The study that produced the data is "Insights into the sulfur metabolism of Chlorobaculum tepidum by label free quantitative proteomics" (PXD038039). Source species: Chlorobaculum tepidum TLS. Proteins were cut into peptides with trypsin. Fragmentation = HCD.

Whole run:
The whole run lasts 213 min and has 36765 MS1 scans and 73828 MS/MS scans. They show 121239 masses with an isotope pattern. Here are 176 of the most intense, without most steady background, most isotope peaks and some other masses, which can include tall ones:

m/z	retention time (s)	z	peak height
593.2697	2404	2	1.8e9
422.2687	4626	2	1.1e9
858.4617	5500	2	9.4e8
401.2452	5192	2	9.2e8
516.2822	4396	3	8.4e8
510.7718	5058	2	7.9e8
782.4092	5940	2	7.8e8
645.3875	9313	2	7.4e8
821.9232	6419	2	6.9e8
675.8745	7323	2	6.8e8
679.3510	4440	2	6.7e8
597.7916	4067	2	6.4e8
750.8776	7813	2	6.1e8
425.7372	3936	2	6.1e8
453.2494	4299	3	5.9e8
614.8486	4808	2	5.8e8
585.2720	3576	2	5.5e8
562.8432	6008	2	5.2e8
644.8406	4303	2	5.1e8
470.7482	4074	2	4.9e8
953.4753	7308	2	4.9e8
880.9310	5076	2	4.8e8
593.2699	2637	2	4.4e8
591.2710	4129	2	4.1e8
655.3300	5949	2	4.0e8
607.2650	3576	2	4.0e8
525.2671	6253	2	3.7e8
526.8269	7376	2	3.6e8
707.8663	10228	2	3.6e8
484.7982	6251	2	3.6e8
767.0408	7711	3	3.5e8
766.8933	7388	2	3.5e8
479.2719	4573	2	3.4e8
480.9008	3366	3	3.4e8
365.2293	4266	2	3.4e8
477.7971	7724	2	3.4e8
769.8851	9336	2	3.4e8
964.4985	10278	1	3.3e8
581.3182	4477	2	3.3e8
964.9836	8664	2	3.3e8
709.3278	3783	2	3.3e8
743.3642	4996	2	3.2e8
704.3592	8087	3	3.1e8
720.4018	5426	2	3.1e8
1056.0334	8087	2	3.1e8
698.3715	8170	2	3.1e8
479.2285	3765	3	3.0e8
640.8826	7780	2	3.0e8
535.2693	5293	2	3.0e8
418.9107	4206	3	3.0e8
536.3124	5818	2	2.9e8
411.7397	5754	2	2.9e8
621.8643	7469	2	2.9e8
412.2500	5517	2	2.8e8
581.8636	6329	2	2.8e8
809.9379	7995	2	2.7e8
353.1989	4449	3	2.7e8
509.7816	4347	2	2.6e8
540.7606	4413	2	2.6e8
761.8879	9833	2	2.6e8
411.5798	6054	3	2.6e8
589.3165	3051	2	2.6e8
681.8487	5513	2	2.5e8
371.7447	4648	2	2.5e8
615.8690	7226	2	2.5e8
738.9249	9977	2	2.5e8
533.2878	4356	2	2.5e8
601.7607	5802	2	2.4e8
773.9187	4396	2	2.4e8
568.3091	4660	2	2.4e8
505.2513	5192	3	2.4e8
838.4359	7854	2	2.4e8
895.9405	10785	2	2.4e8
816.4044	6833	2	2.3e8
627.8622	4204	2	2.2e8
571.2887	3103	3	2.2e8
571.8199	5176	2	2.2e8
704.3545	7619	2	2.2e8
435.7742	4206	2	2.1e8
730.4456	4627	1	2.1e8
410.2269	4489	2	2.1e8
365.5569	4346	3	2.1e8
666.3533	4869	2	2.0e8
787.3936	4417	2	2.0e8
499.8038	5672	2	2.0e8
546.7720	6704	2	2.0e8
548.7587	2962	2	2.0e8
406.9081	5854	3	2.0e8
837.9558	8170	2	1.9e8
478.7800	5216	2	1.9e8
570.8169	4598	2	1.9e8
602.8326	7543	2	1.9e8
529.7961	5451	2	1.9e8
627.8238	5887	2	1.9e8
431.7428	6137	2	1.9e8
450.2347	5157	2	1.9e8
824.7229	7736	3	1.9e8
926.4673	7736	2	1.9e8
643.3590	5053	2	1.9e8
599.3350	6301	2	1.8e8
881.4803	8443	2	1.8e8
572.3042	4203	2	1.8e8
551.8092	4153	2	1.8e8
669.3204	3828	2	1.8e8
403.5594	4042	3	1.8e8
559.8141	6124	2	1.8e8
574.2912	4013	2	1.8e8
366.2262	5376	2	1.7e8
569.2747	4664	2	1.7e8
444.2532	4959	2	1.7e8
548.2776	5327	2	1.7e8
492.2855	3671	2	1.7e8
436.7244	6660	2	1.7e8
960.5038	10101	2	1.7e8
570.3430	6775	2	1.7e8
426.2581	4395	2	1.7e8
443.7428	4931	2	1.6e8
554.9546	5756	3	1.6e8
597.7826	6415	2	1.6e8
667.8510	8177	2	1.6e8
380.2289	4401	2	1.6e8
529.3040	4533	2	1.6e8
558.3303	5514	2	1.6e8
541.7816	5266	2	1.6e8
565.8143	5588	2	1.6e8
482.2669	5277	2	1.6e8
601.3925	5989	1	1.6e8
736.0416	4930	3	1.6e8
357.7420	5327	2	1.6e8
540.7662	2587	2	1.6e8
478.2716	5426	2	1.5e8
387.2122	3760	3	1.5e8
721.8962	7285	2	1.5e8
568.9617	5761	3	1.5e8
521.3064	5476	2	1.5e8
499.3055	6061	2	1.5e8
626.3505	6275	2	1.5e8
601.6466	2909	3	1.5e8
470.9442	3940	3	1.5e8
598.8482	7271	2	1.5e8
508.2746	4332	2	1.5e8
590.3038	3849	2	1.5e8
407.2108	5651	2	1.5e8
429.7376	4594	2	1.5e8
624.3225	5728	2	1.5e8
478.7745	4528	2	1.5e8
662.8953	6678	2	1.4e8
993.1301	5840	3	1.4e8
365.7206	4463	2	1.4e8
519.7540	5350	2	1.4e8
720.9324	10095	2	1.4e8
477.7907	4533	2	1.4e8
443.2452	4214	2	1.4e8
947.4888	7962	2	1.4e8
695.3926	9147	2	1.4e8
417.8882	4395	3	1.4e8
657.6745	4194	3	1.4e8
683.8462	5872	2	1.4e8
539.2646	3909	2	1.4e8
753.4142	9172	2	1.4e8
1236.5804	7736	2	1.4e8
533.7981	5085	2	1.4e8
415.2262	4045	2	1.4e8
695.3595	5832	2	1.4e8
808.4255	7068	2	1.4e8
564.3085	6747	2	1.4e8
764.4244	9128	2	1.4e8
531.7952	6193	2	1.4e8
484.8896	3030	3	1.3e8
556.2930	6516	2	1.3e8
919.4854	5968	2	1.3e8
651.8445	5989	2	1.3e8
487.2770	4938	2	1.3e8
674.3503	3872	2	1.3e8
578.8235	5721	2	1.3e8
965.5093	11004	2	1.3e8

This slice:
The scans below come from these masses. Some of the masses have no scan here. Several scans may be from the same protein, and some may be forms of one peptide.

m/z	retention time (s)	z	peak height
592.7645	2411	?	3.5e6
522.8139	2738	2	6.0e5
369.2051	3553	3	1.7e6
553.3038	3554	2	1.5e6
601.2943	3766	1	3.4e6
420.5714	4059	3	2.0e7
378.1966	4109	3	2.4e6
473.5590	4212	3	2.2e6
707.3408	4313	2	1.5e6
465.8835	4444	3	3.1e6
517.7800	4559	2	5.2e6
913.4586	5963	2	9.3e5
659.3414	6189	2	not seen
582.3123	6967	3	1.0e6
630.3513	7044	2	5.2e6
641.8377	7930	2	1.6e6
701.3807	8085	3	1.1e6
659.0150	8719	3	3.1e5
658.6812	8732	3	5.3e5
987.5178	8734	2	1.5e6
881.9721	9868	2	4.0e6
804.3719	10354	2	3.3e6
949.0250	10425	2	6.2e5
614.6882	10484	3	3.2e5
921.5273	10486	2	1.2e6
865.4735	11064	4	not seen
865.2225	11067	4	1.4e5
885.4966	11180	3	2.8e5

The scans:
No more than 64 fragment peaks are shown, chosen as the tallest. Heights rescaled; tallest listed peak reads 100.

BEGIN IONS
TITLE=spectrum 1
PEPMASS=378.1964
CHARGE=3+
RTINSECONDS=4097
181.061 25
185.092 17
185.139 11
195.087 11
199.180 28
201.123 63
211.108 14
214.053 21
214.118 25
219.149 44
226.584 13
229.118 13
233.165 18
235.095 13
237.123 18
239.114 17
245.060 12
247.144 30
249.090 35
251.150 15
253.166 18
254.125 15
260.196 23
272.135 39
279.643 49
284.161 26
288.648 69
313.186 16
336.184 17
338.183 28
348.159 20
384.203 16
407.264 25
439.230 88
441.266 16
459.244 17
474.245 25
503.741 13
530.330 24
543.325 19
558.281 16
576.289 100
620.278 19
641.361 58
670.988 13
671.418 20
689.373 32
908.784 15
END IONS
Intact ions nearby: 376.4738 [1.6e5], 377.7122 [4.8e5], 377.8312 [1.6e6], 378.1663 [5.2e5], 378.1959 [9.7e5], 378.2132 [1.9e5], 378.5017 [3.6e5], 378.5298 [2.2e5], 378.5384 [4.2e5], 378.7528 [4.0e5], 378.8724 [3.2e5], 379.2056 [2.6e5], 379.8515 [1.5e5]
Fragment annotation:
m/z 338.183: y2 +YR
m/z 439.230: y3 +T
m/z 576.289: y4 +H
m/z 288.648: y4++
m/z 689.373: y5 +L
m/z 459.244: y7++ +DL
m/z 558.281: y4-H2O
m/z 279.643: y4-H2O++
m/z 336.184: y5-H2O++
Ranked matches:
- SQDLLHTYR (0.99)
Source protein: Aminopeptidase P (pepP, Q8KC18)

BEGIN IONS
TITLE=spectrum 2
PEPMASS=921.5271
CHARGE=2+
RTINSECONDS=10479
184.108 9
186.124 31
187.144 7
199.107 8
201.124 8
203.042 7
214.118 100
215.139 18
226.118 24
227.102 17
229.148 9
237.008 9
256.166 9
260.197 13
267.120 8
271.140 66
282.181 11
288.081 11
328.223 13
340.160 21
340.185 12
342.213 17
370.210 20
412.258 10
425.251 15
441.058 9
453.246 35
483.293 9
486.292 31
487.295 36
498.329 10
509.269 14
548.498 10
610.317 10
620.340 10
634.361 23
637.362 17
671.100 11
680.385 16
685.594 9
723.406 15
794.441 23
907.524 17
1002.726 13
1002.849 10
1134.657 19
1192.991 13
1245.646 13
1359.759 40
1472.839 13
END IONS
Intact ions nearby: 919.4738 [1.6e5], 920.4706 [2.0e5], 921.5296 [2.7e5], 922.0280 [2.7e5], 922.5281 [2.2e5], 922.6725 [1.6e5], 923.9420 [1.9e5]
Fragment annotation:
m/z 509.269: y4
m/z 610.317: y5 +T
m/z 723.406: y6 +L
m/z 794.441: y7 +A
m/z 907.524: y8 +L
m/z 1134.657: y10 +NI
m/z 1359.759: y12 +PQ
m/z 680.385: y12++
m/z 1472.839: y13 +L
m/z 214.118: b2 +NV
m/z 271.140: b3 +G
m/z 370.210: b4 +V
m/z 483.293: b5 +L
m/z 186.124: a2
m/z 342.213: a4
m/z 187.144: int. LT-CO
m/z 215.139: int. LT
m/z 226.118: int. PQ
m/z 256.166: int. VGV
m/z 340.160: int. PQN
m/z 412.258: int. NILA
m/z 453.246: int. LPQN
m/z 637.362: int. PQNILA
Ranked matches:
- NVGVLPQNILALTFTNK (0.99)
Source protein: DNA 3'-5' helicase (uvrD, Q8KFI3)

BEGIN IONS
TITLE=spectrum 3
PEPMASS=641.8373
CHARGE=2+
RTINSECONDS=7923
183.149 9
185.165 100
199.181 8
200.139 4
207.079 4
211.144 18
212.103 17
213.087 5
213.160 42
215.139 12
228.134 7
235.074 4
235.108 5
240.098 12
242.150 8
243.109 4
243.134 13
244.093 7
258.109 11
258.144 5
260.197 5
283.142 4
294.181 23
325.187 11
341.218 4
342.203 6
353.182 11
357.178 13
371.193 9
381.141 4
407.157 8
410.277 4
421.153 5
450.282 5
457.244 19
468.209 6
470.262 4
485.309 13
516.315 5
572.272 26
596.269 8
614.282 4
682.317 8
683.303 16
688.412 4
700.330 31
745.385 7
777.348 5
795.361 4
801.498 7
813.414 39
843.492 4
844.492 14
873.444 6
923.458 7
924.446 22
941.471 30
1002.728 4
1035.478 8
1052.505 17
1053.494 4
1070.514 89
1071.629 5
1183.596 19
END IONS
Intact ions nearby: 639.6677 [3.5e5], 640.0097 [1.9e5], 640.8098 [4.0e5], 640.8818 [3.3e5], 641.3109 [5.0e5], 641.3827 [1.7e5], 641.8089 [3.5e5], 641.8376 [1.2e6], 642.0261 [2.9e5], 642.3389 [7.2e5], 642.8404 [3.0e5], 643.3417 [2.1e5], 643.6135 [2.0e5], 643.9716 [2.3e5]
Fragment annotation:
m/z 294.181: y2 +FK
m/z 457.244: y3 +Y
m/z 572.272: y4 +D
m/z 700.330: y5 +Q
m/z 813.414: y6 +L
m/z 941.471: y7 +Q
m/z 1070.514: y8 +E
m/z 1183.596: y9 +L
m/z 213.160: b2 +VL
m/z 342.203: b3 +E
m/z 470.262: b4 +Q
m/z 682.317: y5-H2O
m/z 683.303: y5-NH3
m/z 923.458: y7-H2O
m/z 924.446: y7-NH3
m/z 1052.505: y8-H2O
m/z 1053.494: y8-NH3
m/z 185.165: a2
m/z 215.139: int. LE-CO
m/z 240.098: int. EQ-H2O
m/z 242.150: int. QL
m/z 243.134: int. LE
m/z 244.093: int. QD
m/z 258.109: int. EQ
m/z 353.182: int. LEQ-H2O
m/z 357.178: int. LQD
m/z 371.193: int. LEQ
m/z 407.157: int. QDY
Ranked matches:
- VLEQLQDYFK (0.99)
Source protein: DNA 3'-5' helicase (uvrD, Q8KFI3)

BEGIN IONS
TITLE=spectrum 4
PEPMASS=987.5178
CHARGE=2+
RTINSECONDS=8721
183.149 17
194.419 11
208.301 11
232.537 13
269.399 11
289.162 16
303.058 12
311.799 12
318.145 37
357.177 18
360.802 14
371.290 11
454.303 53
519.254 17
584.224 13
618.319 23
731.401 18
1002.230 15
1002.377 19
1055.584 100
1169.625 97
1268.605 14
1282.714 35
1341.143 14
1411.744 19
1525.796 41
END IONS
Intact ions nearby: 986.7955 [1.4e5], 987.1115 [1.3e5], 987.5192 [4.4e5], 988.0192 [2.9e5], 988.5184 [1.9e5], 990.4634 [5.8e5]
Fragment annotation:
m/z 289.162: y3 +GGR
m/z 519.254: y5 +TE
m/z 618.319: y6 +V
m/z 731.401: y7 +I
m/z 1055.584: y10 +PNI
m/z 1169.625: y11 +N
m/z 1282.714: y12 +I
m/z 1411.744: y13 +E
m/z 1525.796: y14 +N
m/z 318.145: b3-H2O
m/z 357.177: int. INE
Ranked matches:
- STFINEINPNIIVTEGGR (0.99)
Source protein: DNA 3'-5' helicase (uvrD, Q8KFI3)

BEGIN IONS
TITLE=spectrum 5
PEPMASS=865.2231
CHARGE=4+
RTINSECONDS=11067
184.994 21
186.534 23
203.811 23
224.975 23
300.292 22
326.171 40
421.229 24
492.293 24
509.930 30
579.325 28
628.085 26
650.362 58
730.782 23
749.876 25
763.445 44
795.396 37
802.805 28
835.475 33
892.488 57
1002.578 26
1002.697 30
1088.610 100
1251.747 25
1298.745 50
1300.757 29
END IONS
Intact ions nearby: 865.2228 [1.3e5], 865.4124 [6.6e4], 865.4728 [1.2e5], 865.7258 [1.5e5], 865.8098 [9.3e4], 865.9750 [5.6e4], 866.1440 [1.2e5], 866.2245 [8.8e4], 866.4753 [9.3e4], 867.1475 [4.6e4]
Fragment annotation:
m/z 492.293: y4
m/z 579.325: y5 +S
m/z 650.362: y6 +A
m/z 763.445: y7 +L
m/z 892.488: y8 +E
m/z 1088.610: y10 +PV
m/z 1298.745: y12 +PL
m/z 326.171: int. DPL
Ranked matches:
- YQEQVRQETSGIATVILKDPLPVELASGLFR (0.60)
Source protein: Aminopeptidase P (pepP, Q8KC18), if the peptide is right

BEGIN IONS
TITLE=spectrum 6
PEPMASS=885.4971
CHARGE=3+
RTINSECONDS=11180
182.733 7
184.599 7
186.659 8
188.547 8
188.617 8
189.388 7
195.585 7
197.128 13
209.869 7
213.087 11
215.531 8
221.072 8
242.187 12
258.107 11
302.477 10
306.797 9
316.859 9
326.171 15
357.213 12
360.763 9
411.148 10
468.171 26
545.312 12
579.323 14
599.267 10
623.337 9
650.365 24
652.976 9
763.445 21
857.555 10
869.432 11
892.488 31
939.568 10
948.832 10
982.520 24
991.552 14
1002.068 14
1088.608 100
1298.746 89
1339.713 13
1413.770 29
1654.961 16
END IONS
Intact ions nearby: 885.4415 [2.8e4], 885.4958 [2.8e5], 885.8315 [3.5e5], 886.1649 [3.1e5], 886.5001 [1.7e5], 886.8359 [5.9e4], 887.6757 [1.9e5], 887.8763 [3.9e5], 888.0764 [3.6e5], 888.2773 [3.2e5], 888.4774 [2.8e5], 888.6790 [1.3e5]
Fragment annotation:
m/z 579.323: y5
m/z 650.365: y6 +A
m/z 763.445: y7 +L
m/z 892.488: y8 +E
m/z 991.552: y9 +V
m/z 1088.608: y10 +P
m/z 1298.746: y12 +PL
m/z 1413.770: y13 +D
m/z 1654.961: y15 +LK
m/z 258.107: b2 +QE
m/z 599.267: b6-NH3
m/z 869.432: b9-H2O
m/z 982.520: b10-H2O
m/z 1339.713: b13-NH3
m/z 197.128: int. PV
m/z 213.087: int. DP
m/z 242.187: int. LK
m/z 326.171: int. DPL
m/z 357.213: int. LKD
Ranked matches:
- QETSGIATVILKDPLPVELASGLFR (0.90)
Source protein: Aminopeptidase P (pepP, Q8KC18)

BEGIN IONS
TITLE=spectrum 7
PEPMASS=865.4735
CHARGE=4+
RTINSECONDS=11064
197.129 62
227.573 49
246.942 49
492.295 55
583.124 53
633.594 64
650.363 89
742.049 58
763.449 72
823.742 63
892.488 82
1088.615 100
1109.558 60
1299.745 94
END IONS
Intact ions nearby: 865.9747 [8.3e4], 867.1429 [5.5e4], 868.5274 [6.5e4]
Fragment annotation:
m/z 492.295: y4
m/z 650.363: y6 +AS
m/z 763.449: y7 +L
m/z 892.488: y8 +E
m/z 1088.615: y10 +PV
m/z 197.129: int. PV
Ranked matches:
- YQEQVRQETSGIATVILKDPLPVELASGLFR with an M+1 precursor (0.60)
Source protein: Aminopeptidase P (pepP, Q8KC18), if the peptide is right

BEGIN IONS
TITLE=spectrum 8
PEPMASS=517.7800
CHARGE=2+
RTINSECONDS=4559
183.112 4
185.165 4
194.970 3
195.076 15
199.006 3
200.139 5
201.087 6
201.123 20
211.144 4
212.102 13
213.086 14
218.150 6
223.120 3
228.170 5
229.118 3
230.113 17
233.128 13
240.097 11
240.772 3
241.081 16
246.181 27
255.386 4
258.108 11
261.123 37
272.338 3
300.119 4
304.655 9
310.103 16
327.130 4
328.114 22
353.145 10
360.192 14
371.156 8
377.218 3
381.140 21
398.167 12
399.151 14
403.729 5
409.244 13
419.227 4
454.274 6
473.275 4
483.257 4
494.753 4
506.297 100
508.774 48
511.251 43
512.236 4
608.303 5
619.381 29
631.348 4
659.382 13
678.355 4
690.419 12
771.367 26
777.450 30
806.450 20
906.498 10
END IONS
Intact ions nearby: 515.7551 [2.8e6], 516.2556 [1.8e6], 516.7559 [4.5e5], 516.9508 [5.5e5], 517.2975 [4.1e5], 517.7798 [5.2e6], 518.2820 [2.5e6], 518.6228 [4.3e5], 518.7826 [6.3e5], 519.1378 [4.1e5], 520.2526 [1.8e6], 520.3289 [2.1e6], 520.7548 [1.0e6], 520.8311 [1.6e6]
Fragment annotation:
m/z 246.181: y2 +VK
m/z 409.244: y3 +Y
m/z 506.297: y4 +P
m/z 619.381: y5 +L
m/z 690.419: y6 +A
m/z 777.450: y7 +S
m/z 906.498: y8 +E
m/z 258.108: b2 +QE
m/z 228.170: y2-H2O
m/z 240.097: b2-H2O
m/z 241.081: b2-NH3
m/z 327.130: b3-H2O
m/z 328.114: b3-NH3
m/z 398.167: b4-H2O
m/z 399.151: b4-NH3
m/z 511.251: b5-H2O
m/z 512.236: b5-NH3
m/z 608.303: b6-H2O
m/z 771.367: b7-H2O
m/z 230.113: a2
m/z 508.774: p-H2O++
m/z 211.144: int. LP
m/z 233.128: int. PY-CO
m/z 261.123: int. PY
m/z 360.192: int. PYV
m/z 473.275: int. LPYV
Ranked matches:
- QESALPYVK (0.99)
Source protein: Photosystem P840 reaction center iron-sulfur protein (pscB, Q8KAY1)

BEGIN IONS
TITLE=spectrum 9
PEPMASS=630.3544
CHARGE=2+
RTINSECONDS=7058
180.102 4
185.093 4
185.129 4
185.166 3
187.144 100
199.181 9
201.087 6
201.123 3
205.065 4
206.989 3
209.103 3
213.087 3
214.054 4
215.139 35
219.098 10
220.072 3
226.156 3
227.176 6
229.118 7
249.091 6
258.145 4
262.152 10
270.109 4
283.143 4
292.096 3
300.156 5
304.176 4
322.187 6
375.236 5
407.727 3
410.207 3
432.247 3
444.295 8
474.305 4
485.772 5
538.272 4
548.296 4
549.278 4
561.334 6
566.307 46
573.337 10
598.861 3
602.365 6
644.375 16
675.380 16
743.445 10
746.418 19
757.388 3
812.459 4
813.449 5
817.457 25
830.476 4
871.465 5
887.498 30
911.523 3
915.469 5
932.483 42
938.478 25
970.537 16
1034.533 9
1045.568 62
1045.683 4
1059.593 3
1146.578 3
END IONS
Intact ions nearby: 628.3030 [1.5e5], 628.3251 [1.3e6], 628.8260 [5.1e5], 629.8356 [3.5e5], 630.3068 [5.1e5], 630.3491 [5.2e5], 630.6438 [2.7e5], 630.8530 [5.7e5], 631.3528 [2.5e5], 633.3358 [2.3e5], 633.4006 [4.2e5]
Fragment annotation:
m/z 262.152: y2 +SR
m/z 375.236: y3 +I
m/z 474.305: y4 +V
m/z 561.334: y5 +S
m/z 675.380: y6 +N
m/z 746.418: y7 +A
m/z 817.457: y8 +A
m/z 932.483: y9 +D
m/z 1045.568: y10 +L
m/z 215.139: b2 +TI
m/z 187.144: a2
m/z 199.181: int. IL-CO
m/z 201.123: int. IS
m/z 227.176: int. IL
m/z 229.118: int. LD
m/z 300.156: int. LDA
Ranked matches:
- TILDAANSVISR (0.99)
Source protein: DNA 3'-5' helicase (uvrD, Q8KFI3)

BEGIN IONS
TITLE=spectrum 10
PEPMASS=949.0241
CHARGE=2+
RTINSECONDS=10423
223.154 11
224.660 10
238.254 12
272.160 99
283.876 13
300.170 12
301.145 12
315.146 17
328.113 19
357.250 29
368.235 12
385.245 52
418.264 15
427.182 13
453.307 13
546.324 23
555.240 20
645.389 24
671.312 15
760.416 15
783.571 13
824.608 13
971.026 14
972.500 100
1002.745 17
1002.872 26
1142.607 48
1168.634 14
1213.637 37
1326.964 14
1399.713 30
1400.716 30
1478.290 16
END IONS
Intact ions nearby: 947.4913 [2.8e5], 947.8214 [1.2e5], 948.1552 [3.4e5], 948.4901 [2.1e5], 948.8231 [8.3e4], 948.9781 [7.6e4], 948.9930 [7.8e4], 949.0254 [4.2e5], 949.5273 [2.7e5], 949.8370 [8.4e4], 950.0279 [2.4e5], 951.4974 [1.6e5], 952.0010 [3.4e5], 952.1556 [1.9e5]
Fragment annotation: none made
Ranked matches: no peptide assigned

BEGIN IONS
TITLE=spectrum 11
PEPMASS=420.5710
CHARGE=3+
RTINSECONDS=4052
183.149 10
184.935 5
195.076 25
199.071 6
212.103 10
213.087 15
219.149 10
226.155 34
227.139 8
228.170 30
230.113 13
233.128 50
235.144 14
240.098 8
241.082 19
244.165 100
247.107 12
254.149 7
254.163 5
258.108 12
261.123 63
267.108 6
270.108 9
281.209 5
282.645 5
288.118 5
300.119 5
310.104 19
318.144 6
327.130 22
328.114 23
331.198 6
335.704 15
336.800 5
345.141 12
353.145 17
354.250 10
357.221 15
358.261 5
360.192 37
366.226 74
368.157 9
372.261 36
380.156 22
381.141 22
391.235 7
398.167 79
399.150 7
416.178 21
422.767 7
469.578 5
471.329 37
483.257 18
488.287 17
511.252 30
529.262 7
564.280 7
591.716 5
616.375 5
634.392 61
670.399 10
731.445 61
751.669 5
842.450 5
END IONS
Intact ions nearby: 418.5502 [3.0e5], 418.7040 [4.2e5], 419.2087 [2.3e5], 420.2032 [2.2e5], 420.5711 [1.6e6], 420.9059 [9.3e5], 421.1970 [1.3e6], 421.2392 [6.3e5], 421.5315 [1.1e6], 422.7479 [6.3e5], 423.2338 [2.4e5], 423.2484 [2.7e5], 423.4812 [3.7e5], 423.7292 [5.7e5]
Compared with scan 8, the neutral mass is about 225.15 Da heavier. Recurring here: that scan's b2. Shifted by that mass: scan 8's y2 to 471.329 (y4 here), y3 to 634.392 (y5 here), y4 to 731.445 (y6 here).
Fragment annotation:
m/z 244.165: y2 +PK
m/z 372.261: y3 +K
m/z 471.329: y4 +V
m/z 634.392: y5 +Y
m/z 731.445: y6 +P
m/z 366.226: y6++
m/z 422.767: y7++ +L
m/z 258.108: b2 +QE
m/z 345.141: b3 +S
m/z 416.178: b4 +A
m/z 529.262: b5 +L
m/z 226.155: y2-H2O
m/z 227.139: y2-NH3
m/z 354.250: y3-H2O
m/z 240.098: b2-H2O
m/z 241.082: b2-NH3
m/z 327.130: b3-H2O
m/z 328.114: b3-NH3
m/z 398.167: b4-H2O
m/z 399.150: b4-NH3
m/z 511.252: b5-H2O
m/z 230.113: a2
m/z 228.170: int. VK
m/z 233.128: int. PY-CO
m/z 261.123: int. PY
m/z 270.108: int. ESA-H2O
m/z 288.118: int. ESA
m/z 360.192: int. PYV
m/z 391.235: int. YVK
m/z 488.287: int. PYVK
Ranked matches:
- QESALPYVKPK (0.99)
Source protein: Photosystem P840 reaction center iron-sulfur protein (pscB, Q8KAY1)

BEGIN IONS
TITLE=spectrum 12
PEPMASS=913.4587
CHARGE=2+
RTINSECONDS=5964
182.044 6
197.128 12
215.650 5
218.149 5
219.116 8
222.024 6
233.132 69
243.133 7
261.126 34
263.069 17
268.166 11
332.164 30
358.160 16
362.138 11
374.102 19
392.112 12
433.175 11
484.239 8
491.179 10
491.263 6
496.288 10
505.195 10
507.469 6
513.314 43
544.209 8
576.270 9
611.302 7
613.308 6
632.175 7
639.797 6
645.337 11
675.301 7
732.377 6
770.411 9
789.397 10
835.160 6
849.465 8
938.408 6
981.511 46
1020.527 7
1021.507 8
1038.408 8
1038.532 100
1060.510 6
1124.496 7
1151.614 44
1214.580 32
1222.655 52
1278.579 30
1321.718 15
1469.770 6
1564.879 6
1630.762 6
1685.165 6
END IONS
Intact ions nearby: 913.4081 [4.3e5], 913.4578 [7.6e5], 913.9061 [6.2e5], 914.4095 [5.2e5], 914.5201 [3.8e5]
Fragment annotation:
m/z 513.314: y4
m/z 770.411: y7 +GAE
m/z 981.511: y9 +PN
m/z 491.263: y9++
m/z 1038.532: y10 +G
m/z 1151.614: y11 +L
m/z 1222.655: y12 +A
m/z 1321.718: y13 +V
m/z 243.133: b2 +IE
m/z 358.160: b3 +D
m/z 505.195: b4 +M[+15.9949]
m/z 675.301: b6 +VA
m/z 496.288: y4-NH3
m/z 1020.527: y10-H2O
m/z 1021.507: y10-NH3
m/z 611.302: b6-CH4SO
m/z 263.069: int. DM[+15.9949]
m/z 268.166: int. LGP
m/z 362.138: int. DM[+15.9949]V
m/z 374.102: int. EDM[+15.9949]-H2O
m/z 392.112: int. EDM[+15.9949]
m/z 433.175: int. DM[+15.9949]VA
m/z 491.179: int. EDM[+15.9949]V
Ranked matches:
- IEDM[+15.9949]VALGPNGAEPLQR (0.99)
Source protein: Aminopeptidase P (pepP, Q8KC18)
Probable second peptide in the scan: M[+15.9949]IATDPGSVNDM[+15.9949]ASWAK (2+, m/z 913.41): y2 218.149, b2 261.126, b3 332.164, y8 938.408, y10 1124.496, y12 1278.579

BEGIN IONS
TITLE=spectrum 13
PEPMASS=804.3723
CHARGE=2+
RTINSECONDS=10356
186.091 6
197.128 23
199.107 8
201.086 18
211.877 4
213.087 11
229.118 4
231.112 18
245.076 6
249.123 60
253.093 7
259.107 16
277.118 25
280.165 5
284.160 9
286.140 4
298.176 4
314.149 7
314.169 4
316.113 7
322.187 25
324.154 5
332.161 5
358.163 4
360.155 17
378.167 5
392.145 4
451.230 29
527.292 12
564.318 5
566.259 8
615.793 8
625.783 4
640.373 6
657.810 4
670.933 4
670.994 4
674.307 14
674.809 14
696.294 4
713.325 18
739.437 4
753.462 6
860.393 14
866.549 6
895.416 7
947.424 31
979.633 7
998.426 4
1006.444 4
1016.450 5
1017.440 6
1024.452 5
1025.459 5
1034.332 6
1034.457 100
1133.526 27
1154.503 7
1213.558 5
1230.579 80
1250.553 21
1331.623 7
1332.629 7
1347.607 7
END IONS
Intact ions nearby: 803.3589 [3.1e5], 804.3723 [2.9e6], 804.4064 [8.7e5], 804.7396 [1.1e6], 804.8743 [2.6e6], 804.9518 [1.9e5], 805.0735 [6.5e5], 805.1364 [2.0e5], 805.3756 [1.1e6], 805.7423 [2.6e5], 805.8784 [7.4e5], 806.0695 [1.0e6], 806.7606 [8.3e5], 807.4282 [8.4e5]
Fragment annotation:
m/z 322.187: y2 +FR
m/z 451.230: y3 +E
m/z 566.259: y4 +D
m/z 713.325: y5 +F
m/z 860.393: y6 +F
m/z 947.424: y7 +S
m/z 1034.457: y8 +S
m/z 1133.526: y9 +V
m/z 1230.579: y10 +P
m/z 615.793: y10++
m/z 1331.623: y11 +T
m/z 277.118: b2 +EF
m/z 378.167: b3 +T
m/z 895.416: b8
m/z 696.294: y5-NH3
m/z 1016.450: y8-H2O
m/z 1017.440: y8-NH3
m/z 1213.558: y10-NH3
m/z 259.107: b2-H2O
m/z 360.155: b3-H2O
m/z 249.123: a2
m/z 197.128: int. PV
m/z 199.107: int. TP
m/z 245.076: int. DE
m/z 280.165: int. TPV-H2O
m/z 284.160: int. PVS
m/z 298.176: int. TPV
m/z 392.145: int. FDE
m/z 1332.629: y11 iso1
Ranked matches:
- EFTPVSSFFDEFR (0.99)
Source protein: Aminopeptidase P (pepP, Q8KC18)

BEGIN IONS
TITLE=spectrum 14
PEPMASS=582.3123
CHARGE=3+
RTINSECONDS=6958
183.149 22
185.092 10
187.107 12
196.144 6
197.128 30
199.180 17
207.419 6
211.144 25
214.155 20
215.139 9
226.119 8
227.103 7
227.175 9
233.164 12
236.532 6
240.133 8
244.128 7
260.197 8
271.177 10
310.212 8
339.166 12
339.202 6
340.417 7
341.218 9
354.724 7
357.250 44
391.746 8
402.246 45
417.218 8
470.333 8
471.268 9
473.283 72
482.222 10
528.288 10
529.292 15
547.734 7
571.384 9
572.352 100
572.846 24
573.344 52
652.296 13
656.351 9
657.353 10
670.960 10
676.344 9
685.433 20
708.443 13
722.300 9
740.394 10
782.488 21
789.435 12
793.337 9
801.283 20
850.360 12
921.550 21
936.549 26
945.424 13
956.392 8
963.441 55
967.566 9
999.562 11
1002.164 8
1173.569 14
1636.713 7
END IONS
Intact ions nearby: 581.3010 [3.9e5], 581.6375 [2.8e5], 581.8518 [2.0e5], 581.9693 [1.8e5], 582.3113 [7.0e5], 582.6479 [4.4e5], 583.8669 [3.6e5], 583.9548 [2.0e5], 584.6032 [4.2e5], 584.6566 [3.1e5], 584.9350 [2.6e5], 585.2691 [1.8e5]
Fragment annotation:
m/z 402.246: y4
m/z 473.283: y5 +A
m/z 572.352: y6 +V
m/z 685.433: y7 +I
m/z 782.488: y8 +P
m/z 391.746: y8++
m/z 963.441: b9
m/z 482.222: b9++
m/z 1173.569: b11 +PI
m/z 271.177: y2-NH3
m/z 945.424: b9-H2O
m/z 214.155: a3
m/z 310.212: int. PIV
m/z 341.218: int. IVAG
Ranked matches:
- LGAEKDSFDPIVAGGIR (0.90)
Source protein: Aminopeptidase P (pepP, Q8KC18)

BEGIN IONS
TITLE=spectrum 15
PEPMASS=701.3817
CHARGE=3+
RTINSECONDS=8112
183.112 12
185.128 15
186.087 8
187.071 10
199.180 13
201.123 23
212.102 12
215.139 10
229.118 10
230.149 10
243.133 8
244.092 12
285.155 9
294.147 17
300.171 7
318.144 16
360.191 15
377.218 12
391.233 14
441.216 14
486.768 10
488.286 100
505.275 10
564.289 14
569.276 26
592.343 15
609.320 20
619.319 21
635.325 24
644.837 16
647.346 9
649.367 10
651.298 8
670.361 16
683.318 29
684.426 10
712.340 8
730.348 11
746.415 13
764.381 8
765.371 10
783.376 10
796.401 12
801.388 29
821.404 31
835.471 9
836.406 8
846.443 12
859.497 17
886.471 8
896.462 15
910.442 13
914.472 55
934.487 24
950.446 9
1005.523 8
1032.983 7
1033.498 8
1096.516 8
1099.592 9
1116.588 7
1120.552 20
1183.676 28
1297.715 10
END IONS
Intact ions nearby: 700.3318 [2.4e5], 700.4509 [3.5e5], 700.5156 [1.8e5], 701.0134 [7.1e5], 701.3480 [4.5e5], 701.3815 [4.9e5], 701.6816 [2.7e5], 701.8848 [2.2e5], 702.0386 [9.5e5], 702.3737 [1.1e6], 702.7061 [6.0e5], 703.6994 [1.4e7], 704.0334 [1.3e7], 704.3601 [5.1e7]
Relative to scan 4, this peptide measures about 128.10 Da heavier. Shifted by that mass: scan 4's y5 to 647.346 (y6 here), y6 to 746.415 (y7 here), y7 to 859.497 (y8 here), y10 to 1183.676 (y11 here), y11 to 1297.715 (y12 here).
Fragment annotation:
m/z 647.346: y6
m/z 746.415: y7 +V
m/z 859.497: y8 +I
m/z 1183.676: y11 +PNI
m/z 592.343: y11++
m/z 1297.715: y12 +N
m/z 649.367: y12++
m/z 318.144: b3-H2O
Ranked matches:
- STFINEINPNIIVTEGGRK (0.90)
Source protein: DNA 3'-5' helicase (uvrD, Q8KFI3)
Probable second peptide in the scan: AVNAAHAWLADANLNGAFM[+15.9949]K (3+, m/z 701.01): b3 285.155, y2 294.147, y3 441.216, b6 564.289, y5 569.276, b7 635.325, y6 683.318, y7 796.401, b8 821.404, y8 910.442, b9 934.487, b10 1005.523, b11 1120.552

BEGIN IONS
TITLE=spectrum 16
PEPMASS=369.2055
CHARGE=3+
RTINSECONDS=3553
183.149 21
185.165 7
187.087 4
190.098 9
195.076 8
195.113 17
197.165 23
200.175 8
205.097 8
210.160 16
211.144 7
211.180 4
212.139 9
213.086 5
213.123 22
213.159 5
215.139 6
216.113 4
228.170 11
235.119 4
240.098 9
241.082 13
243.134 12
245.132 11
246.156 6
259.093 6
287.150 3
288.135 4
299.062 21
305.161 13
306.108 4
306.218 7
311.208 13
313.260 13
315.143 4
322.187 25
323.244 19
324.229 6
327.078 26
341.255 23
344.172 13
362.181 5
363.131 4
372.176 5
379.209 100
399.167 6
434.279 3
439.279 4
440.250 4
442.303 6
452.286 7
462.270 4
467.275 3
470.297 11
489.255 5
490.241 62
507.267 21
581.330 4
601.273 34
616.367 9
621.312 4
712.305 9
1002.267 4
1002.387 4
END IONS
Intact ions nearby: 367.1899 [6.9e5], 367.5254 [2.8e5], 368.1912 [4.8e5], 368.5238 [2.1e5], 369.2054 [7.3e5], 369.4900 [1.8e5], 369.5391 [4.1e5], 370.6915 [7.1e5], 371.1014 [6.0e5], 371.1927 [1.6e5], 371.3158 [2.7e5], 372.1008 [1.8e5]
Fragment annotation:
m/z 322.187: y2 +FR
m/z 379.209: y3 +G
m/z 507.267: y4 +Q
m/z 489.255: y8++
m/z 228.170: b2 +KV
m/z 341.255: b3 +I
m/z 470.297: b4 +E
m/z 305.161: y2-NH3
m/z 362.181: y3-NH3
m/z 490.241: y4-NH3
m/z 210.160: b2-H2O
m/z 211.144: b2-NH3
m/z 323.244: b3-H2O
m/z 324.229: b3-NH3
m/z 452.286: b4-H2O
m/z 581.330: b5-H2O
m/z 200.175: a2
m/z 313.260: a3
m/z 442.303: a4
m/z 185.165: int. VI-CO
m/z 205.097: int. GF
m/z 213.159: int. VI
m/z 215.139: int. IE-CO
m/z 241.082: int. EE-H2O
m/z 243.134: int. IE
m/z 259.093: int. EE
m/z 372.176: int. IEE
Ranked matches:
- KVIEEQGFR (0.99)
Source protein: Heavy-metal-associated domain family protein (CT1835, Q8KBF2)

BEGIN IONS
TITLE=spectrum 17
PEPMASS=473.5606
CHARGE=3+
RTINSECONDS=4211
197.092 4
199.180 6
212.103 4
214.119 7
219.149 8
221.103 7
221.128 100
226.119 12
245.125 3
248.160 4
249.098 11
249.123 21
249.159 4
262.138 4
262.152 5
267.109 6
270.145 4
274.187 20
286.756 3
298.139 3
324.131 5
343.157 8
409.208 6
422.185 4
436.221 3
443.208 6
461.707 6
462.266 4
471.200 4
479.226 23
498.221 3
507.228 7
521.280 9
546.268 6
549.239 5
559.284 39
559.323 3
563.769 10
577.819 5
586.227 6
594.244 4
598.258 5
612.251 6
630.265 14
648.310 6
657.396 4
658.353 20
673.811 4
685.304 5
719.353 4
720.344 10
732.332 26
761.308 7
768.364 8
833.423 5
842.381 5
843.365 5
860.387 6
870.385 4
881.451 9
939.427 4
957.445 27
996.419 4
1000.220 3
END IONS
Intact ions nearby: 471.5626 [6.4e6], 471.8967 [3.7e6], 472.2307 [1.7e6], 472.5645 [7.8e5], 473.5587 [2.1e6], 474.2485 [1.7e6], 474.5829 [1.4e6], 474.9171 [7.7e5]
Fragment annotation:
m/z 262.138: y2 +DK
m/z 409.208: y3 +F
m/z 546.268: y4 +H
m/z 732.332: y6 +GE
m/z 860.387: y7 +Q
m/z 957.445: y8 +P
m/z 479.226: y8++
m/z 249.123: b2 +TF
m/z 559.284: b5 +VNP
m/z 842.381: y7-H2O
m/z 843.365: y7-NH3
m/z 422.185: y7-NH3++
m/z 939.427: y8-H2O
m/z 221.128: a2
m/z 212.103: int. NP
m/z 214.119: int. VN
m/z 226.119: int. PQ
m/z 249.098: int. EH-H2O
m/z 267.109: int. EH
m/z 324.131: int. GEH
m/z 471.200: int. GEHF
m/z 549.239: int. PQGEH
Ranked matches:
- TFVNPQGEHFDK (0.99)
Source protein: Cytochrome DsrJ (CT2242, Q8KAC1)

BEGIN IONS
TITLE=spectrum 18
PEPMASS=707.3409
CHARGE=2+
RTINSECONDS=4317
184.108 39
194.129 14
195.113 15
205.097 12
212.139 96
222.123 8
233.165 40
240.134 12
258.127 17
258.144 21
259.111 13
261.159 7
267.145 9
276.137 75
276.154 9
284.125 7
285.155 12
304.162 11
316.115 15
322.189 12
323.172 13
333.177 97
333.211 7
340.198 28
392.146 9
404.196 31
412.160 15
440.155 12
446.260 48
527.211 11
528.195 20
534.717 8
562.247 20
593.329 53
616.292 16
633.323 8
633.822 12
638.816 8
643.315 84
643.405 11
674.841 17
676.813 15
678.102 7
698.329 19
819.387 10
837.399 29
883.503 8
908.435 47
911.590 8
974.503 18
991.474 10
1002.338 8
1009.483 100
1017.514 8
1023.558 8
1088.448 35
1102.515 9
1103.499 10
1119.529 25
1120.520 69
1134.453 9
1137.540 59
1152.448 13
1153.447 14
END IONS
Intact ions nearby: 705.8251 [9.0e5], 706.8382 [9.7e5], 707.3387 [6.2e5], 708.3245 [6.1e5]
Fragment annotation: none made
Ranked matches: no peptide assigned
Part of the spectrum fits: M[+15.9949]KQTAEDFLGEK (2+, m/z 706.84): b2 276.137, y2 276.154, y3 333.177, b3 404.196, y4 446.260, y5 593.329, y7 837.399, y8 908.435, y9 1009.483, y10 1137.540

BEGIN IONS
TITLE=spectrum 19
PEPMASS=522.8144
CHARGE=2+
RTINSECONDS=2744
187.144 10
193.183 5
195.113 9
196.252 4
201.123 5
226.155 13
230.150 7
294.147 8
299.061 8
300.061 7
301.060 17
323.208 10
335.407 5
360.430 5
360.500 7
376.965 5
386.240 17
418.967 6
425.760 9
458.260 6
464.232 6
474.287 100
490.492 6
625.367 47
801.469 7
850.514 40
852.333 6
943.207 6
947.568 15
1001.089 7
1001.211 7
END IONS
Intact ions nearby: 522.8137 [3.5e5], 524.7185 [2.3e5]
Fragment annotation:
m/z 386.240: y4
m/z 625.367: y7 +PAA
m/z 850.514: y9 +PK
m/z 425.760: y9++
m/z 947.568: y10 +P
m/z 474.287: y10++
m/z 195.113: b2 +PP
m/z 201.123: y2-NH3
m/z 226.155: int. PK
m/z 323.208: int. PPK
Ranked matches:
- PPPKPAAPAAK (0.80)
Source protein: Photosystem P840 reaction center iron-sulfur protein (pscB, Q8KAY1), if the peptide is right

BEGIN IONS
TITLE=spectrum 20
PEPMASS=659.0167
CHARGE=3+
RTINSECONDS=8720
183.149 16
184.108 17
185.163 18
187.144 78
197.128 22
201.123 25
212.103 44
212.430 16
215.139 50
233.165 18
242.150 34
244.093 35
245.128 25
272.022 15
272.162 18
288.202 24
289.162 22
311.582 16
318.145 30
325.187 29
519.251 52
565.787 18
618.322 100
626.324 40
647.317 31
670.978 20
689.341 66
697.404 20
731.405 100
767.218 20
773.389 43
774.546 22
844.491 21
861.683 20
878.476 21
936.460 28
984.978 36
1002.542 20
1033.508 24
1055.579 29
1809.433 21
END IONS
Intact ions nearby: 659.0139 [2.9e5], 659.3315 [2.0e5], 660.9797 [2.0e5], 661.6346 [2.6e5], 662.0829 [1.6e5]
Fragment annotation:
m/z 289.162: y3 +GGR
m/z 519.251: y5 +TE
m/z 618.322: y6 +V
m/z 731.405: y7 +I
m/z 844.491: y8 +I
m/z 1055.579: y10 +PN
m/z 318.145: b3-H2O
m/z 244.093: int. EGG
m/z 325.187: int. INP
Ranked matches:
- STFINEINPNIIVTEGGR with an M+1 precursor (0.90)
Source protein: DNA 3'-5' helicase (uvrD, Q8KFI3)

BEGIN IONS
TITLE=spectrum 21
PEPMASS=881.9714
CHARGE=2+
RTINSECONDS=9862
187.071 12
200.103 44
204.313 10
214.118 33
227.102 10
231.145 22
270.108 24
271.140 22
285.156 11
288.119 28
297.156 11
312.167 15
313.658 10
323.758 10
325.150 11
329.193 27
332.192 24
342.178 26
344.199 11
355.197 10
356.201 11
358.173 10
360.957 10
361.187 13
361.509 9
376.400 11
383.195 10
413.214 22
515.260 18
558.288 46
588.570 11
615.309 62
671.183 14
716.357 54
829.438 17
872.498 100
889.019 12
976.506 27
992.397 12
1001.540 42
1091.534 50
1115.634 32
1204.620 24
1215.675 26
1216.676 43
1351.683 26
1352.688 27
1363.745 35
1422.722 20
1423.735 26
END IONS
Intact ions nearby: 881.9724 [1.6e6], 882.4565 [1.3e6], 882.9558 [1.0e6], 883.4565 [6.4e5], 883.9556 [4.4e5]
Fragment annotation:
m/z 329.193: y3 +PGR
m/z 872.498: y8
m/z 1001.540: y9 +E
m/z 1215.675: y11 +TI
m/z 187.071: b2 +EG
m/z 288.119: b3 +T
m/z 312.167: y3-NH3
m/z 270.108: b3-H2O
m/z 383.195: b4-H2O
Ranked matches:
- EGTLFTIEPGIYLPGR (0.90)
Source protein: Aminopeptidase P (pepP, Q8KC18)
Probable second peptide in the scan: AAAQAFIDFLTGPEGQK (2+, m/z 882.45): b3 214.118, y3 332.192, b4 342.178, b5 413.214, y5 558.288, y6 615.309, y7 716.357, y8 829.438, y9 976.506, y10 1091.534, y11 1204.620, y12 1351.683, y13 1422.722

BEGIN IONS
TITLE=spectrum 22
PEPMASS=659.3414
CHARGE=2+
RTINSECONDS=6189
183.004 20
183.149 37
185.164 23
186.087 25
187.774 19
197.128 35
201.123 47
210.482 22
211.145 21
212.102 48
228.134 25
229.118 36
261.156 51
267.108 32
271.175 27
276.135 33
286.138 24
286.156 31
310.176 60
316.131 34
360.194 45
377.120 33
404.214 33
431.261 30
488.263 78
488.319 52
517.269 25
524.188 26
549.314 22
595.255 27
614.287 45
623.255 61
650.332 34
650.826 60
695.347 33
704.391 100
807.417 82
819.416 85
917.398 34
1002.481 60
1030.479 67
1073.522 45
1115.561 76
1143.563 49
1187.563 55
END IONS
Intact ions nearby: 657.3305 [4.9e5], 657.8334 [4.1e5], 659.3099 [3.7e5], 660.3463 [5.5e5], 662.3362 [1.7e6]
Fragment annotation:
m/z 488.319: y4
m/z 704.391: y6 +SE
m/z 819.416: y7 +D
m/z 488.263: y8++ +R
m/z 228.134: b2 +LN
m/z 614.287: b5 +DRD
m/z 917.398: b8 +SES
m/z 1030.479: b9 +L
m/z 1143.563: b10 +L
m/z 271.175: y2-NH3
m/z 1073.522: y9-NH3
m/z 1187.563: y10-NH3
m/z 1002.481: a9
m/z 1115.561: a10
m/z 650.332: p-H2O++
m/z 650.826: p-NH3++
Ranked matches:
- LNDRDSESLLR (0.99)
Source protein: DNA 3'-5' helicase (uvrD, Q8KFI3)

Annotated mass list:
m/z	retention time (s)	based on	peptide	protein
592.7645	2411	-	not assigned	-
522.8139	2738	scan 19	PPPKPAAPAAK (uncertain)	pscB, if the peptide is right
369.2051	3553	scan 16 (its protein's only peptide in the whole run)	KVIEEQGFR	Heavy-metal-associated domain family protein (Q8KBF2) (rests on one peptide)
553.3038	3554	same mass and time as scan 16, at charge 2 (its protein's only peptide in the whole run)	KVIEEQGFR	Heavy-metal-associated domain family protein (Q8KBF2) (rests on one peptide)
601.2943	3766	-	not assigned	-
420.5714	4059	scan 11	QESALPYVKPK	pscB
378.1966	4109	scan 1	SQDLLHTYR	pepP
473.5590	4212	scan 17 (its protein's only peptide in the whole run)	TFVNPQGEHFDK	Cytochrome DsrJ (Q8KAC1) (rests on one peptide)
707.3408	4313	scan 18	not assigned	-
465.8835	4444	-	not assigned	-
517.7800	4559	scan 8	QESALPYVK	pscB
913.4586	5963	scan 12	IEDM[+15.9949]VALGPNGAEPLQR	pepP
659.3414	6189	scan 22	LNDRDSESLLR	uvrD
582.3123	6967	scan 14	LGAEKDSFDPIVAGGIR	pepP
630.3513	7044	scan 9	TILDAANSVISR	uvrD
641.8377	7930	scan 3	VLEQLQDYFK	uvrD
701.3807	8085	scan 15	STFINEINPNIIVTEGGRK	uvrD
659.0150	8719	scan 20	STFINEINPNIIVTEGGR with an M+1 precursor	uvrD
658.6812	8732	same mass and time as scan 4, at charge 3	STFINEINPNIIVTEGGR	uvrD
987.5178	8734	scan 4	STFINEINPNIIVTEGGR	uvrD
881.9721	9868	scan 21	EGTLFTIEPGIYLPGR	pepP
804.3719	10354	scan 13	EFTPVSSFFDEFR	pepP
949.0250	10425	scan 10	not assigned	-
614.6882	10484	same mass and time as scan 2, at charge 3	NVGVLPQNILALTFTNK	uvrD
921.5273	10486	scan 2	NVGVLPQNILALTFTNK	uvrD
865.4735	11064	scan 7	YQEQVRQETSGIATVILKDPLPVELASGLFR with an M+1 precursor (uncertain)	pepP, if the peptide is right
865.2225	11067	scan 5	YQEQVRQETSGIATVILKDPLPVELASGLFR (uncertain)	pepP, if the peptide is right
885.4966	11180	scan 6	QETSGIATVILKDPLPVELASGLFR	pepP

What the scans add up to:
- Scans 1, 6, 12, 13, 14 and 21: 6 peptides of Aminopeptidase P (pepP, Q8KC18). These scans cover residues 2-10, 72-96, 124-136, 185-201, 320-335 and 340-356 of its 364 residues. Scans 5 and 7 may belong here too.
- Scans 2, 3, 4, 9, 15, 20 and 22: 6 peptides of DNA 3'-5' helicase (uvrD, Q8KFI3). These scans cover residues 58-74, 217-226, 299-310, 411-421 and 637-655 of its 759 residues.
- Scans 8 and 11: 2 peptides of Photosystem P840 reaction center iron-sulfur protein (pscB, Q8KAY1). These scans cover residues 77-87 of its 231 residues. Scan 19 may belong here too.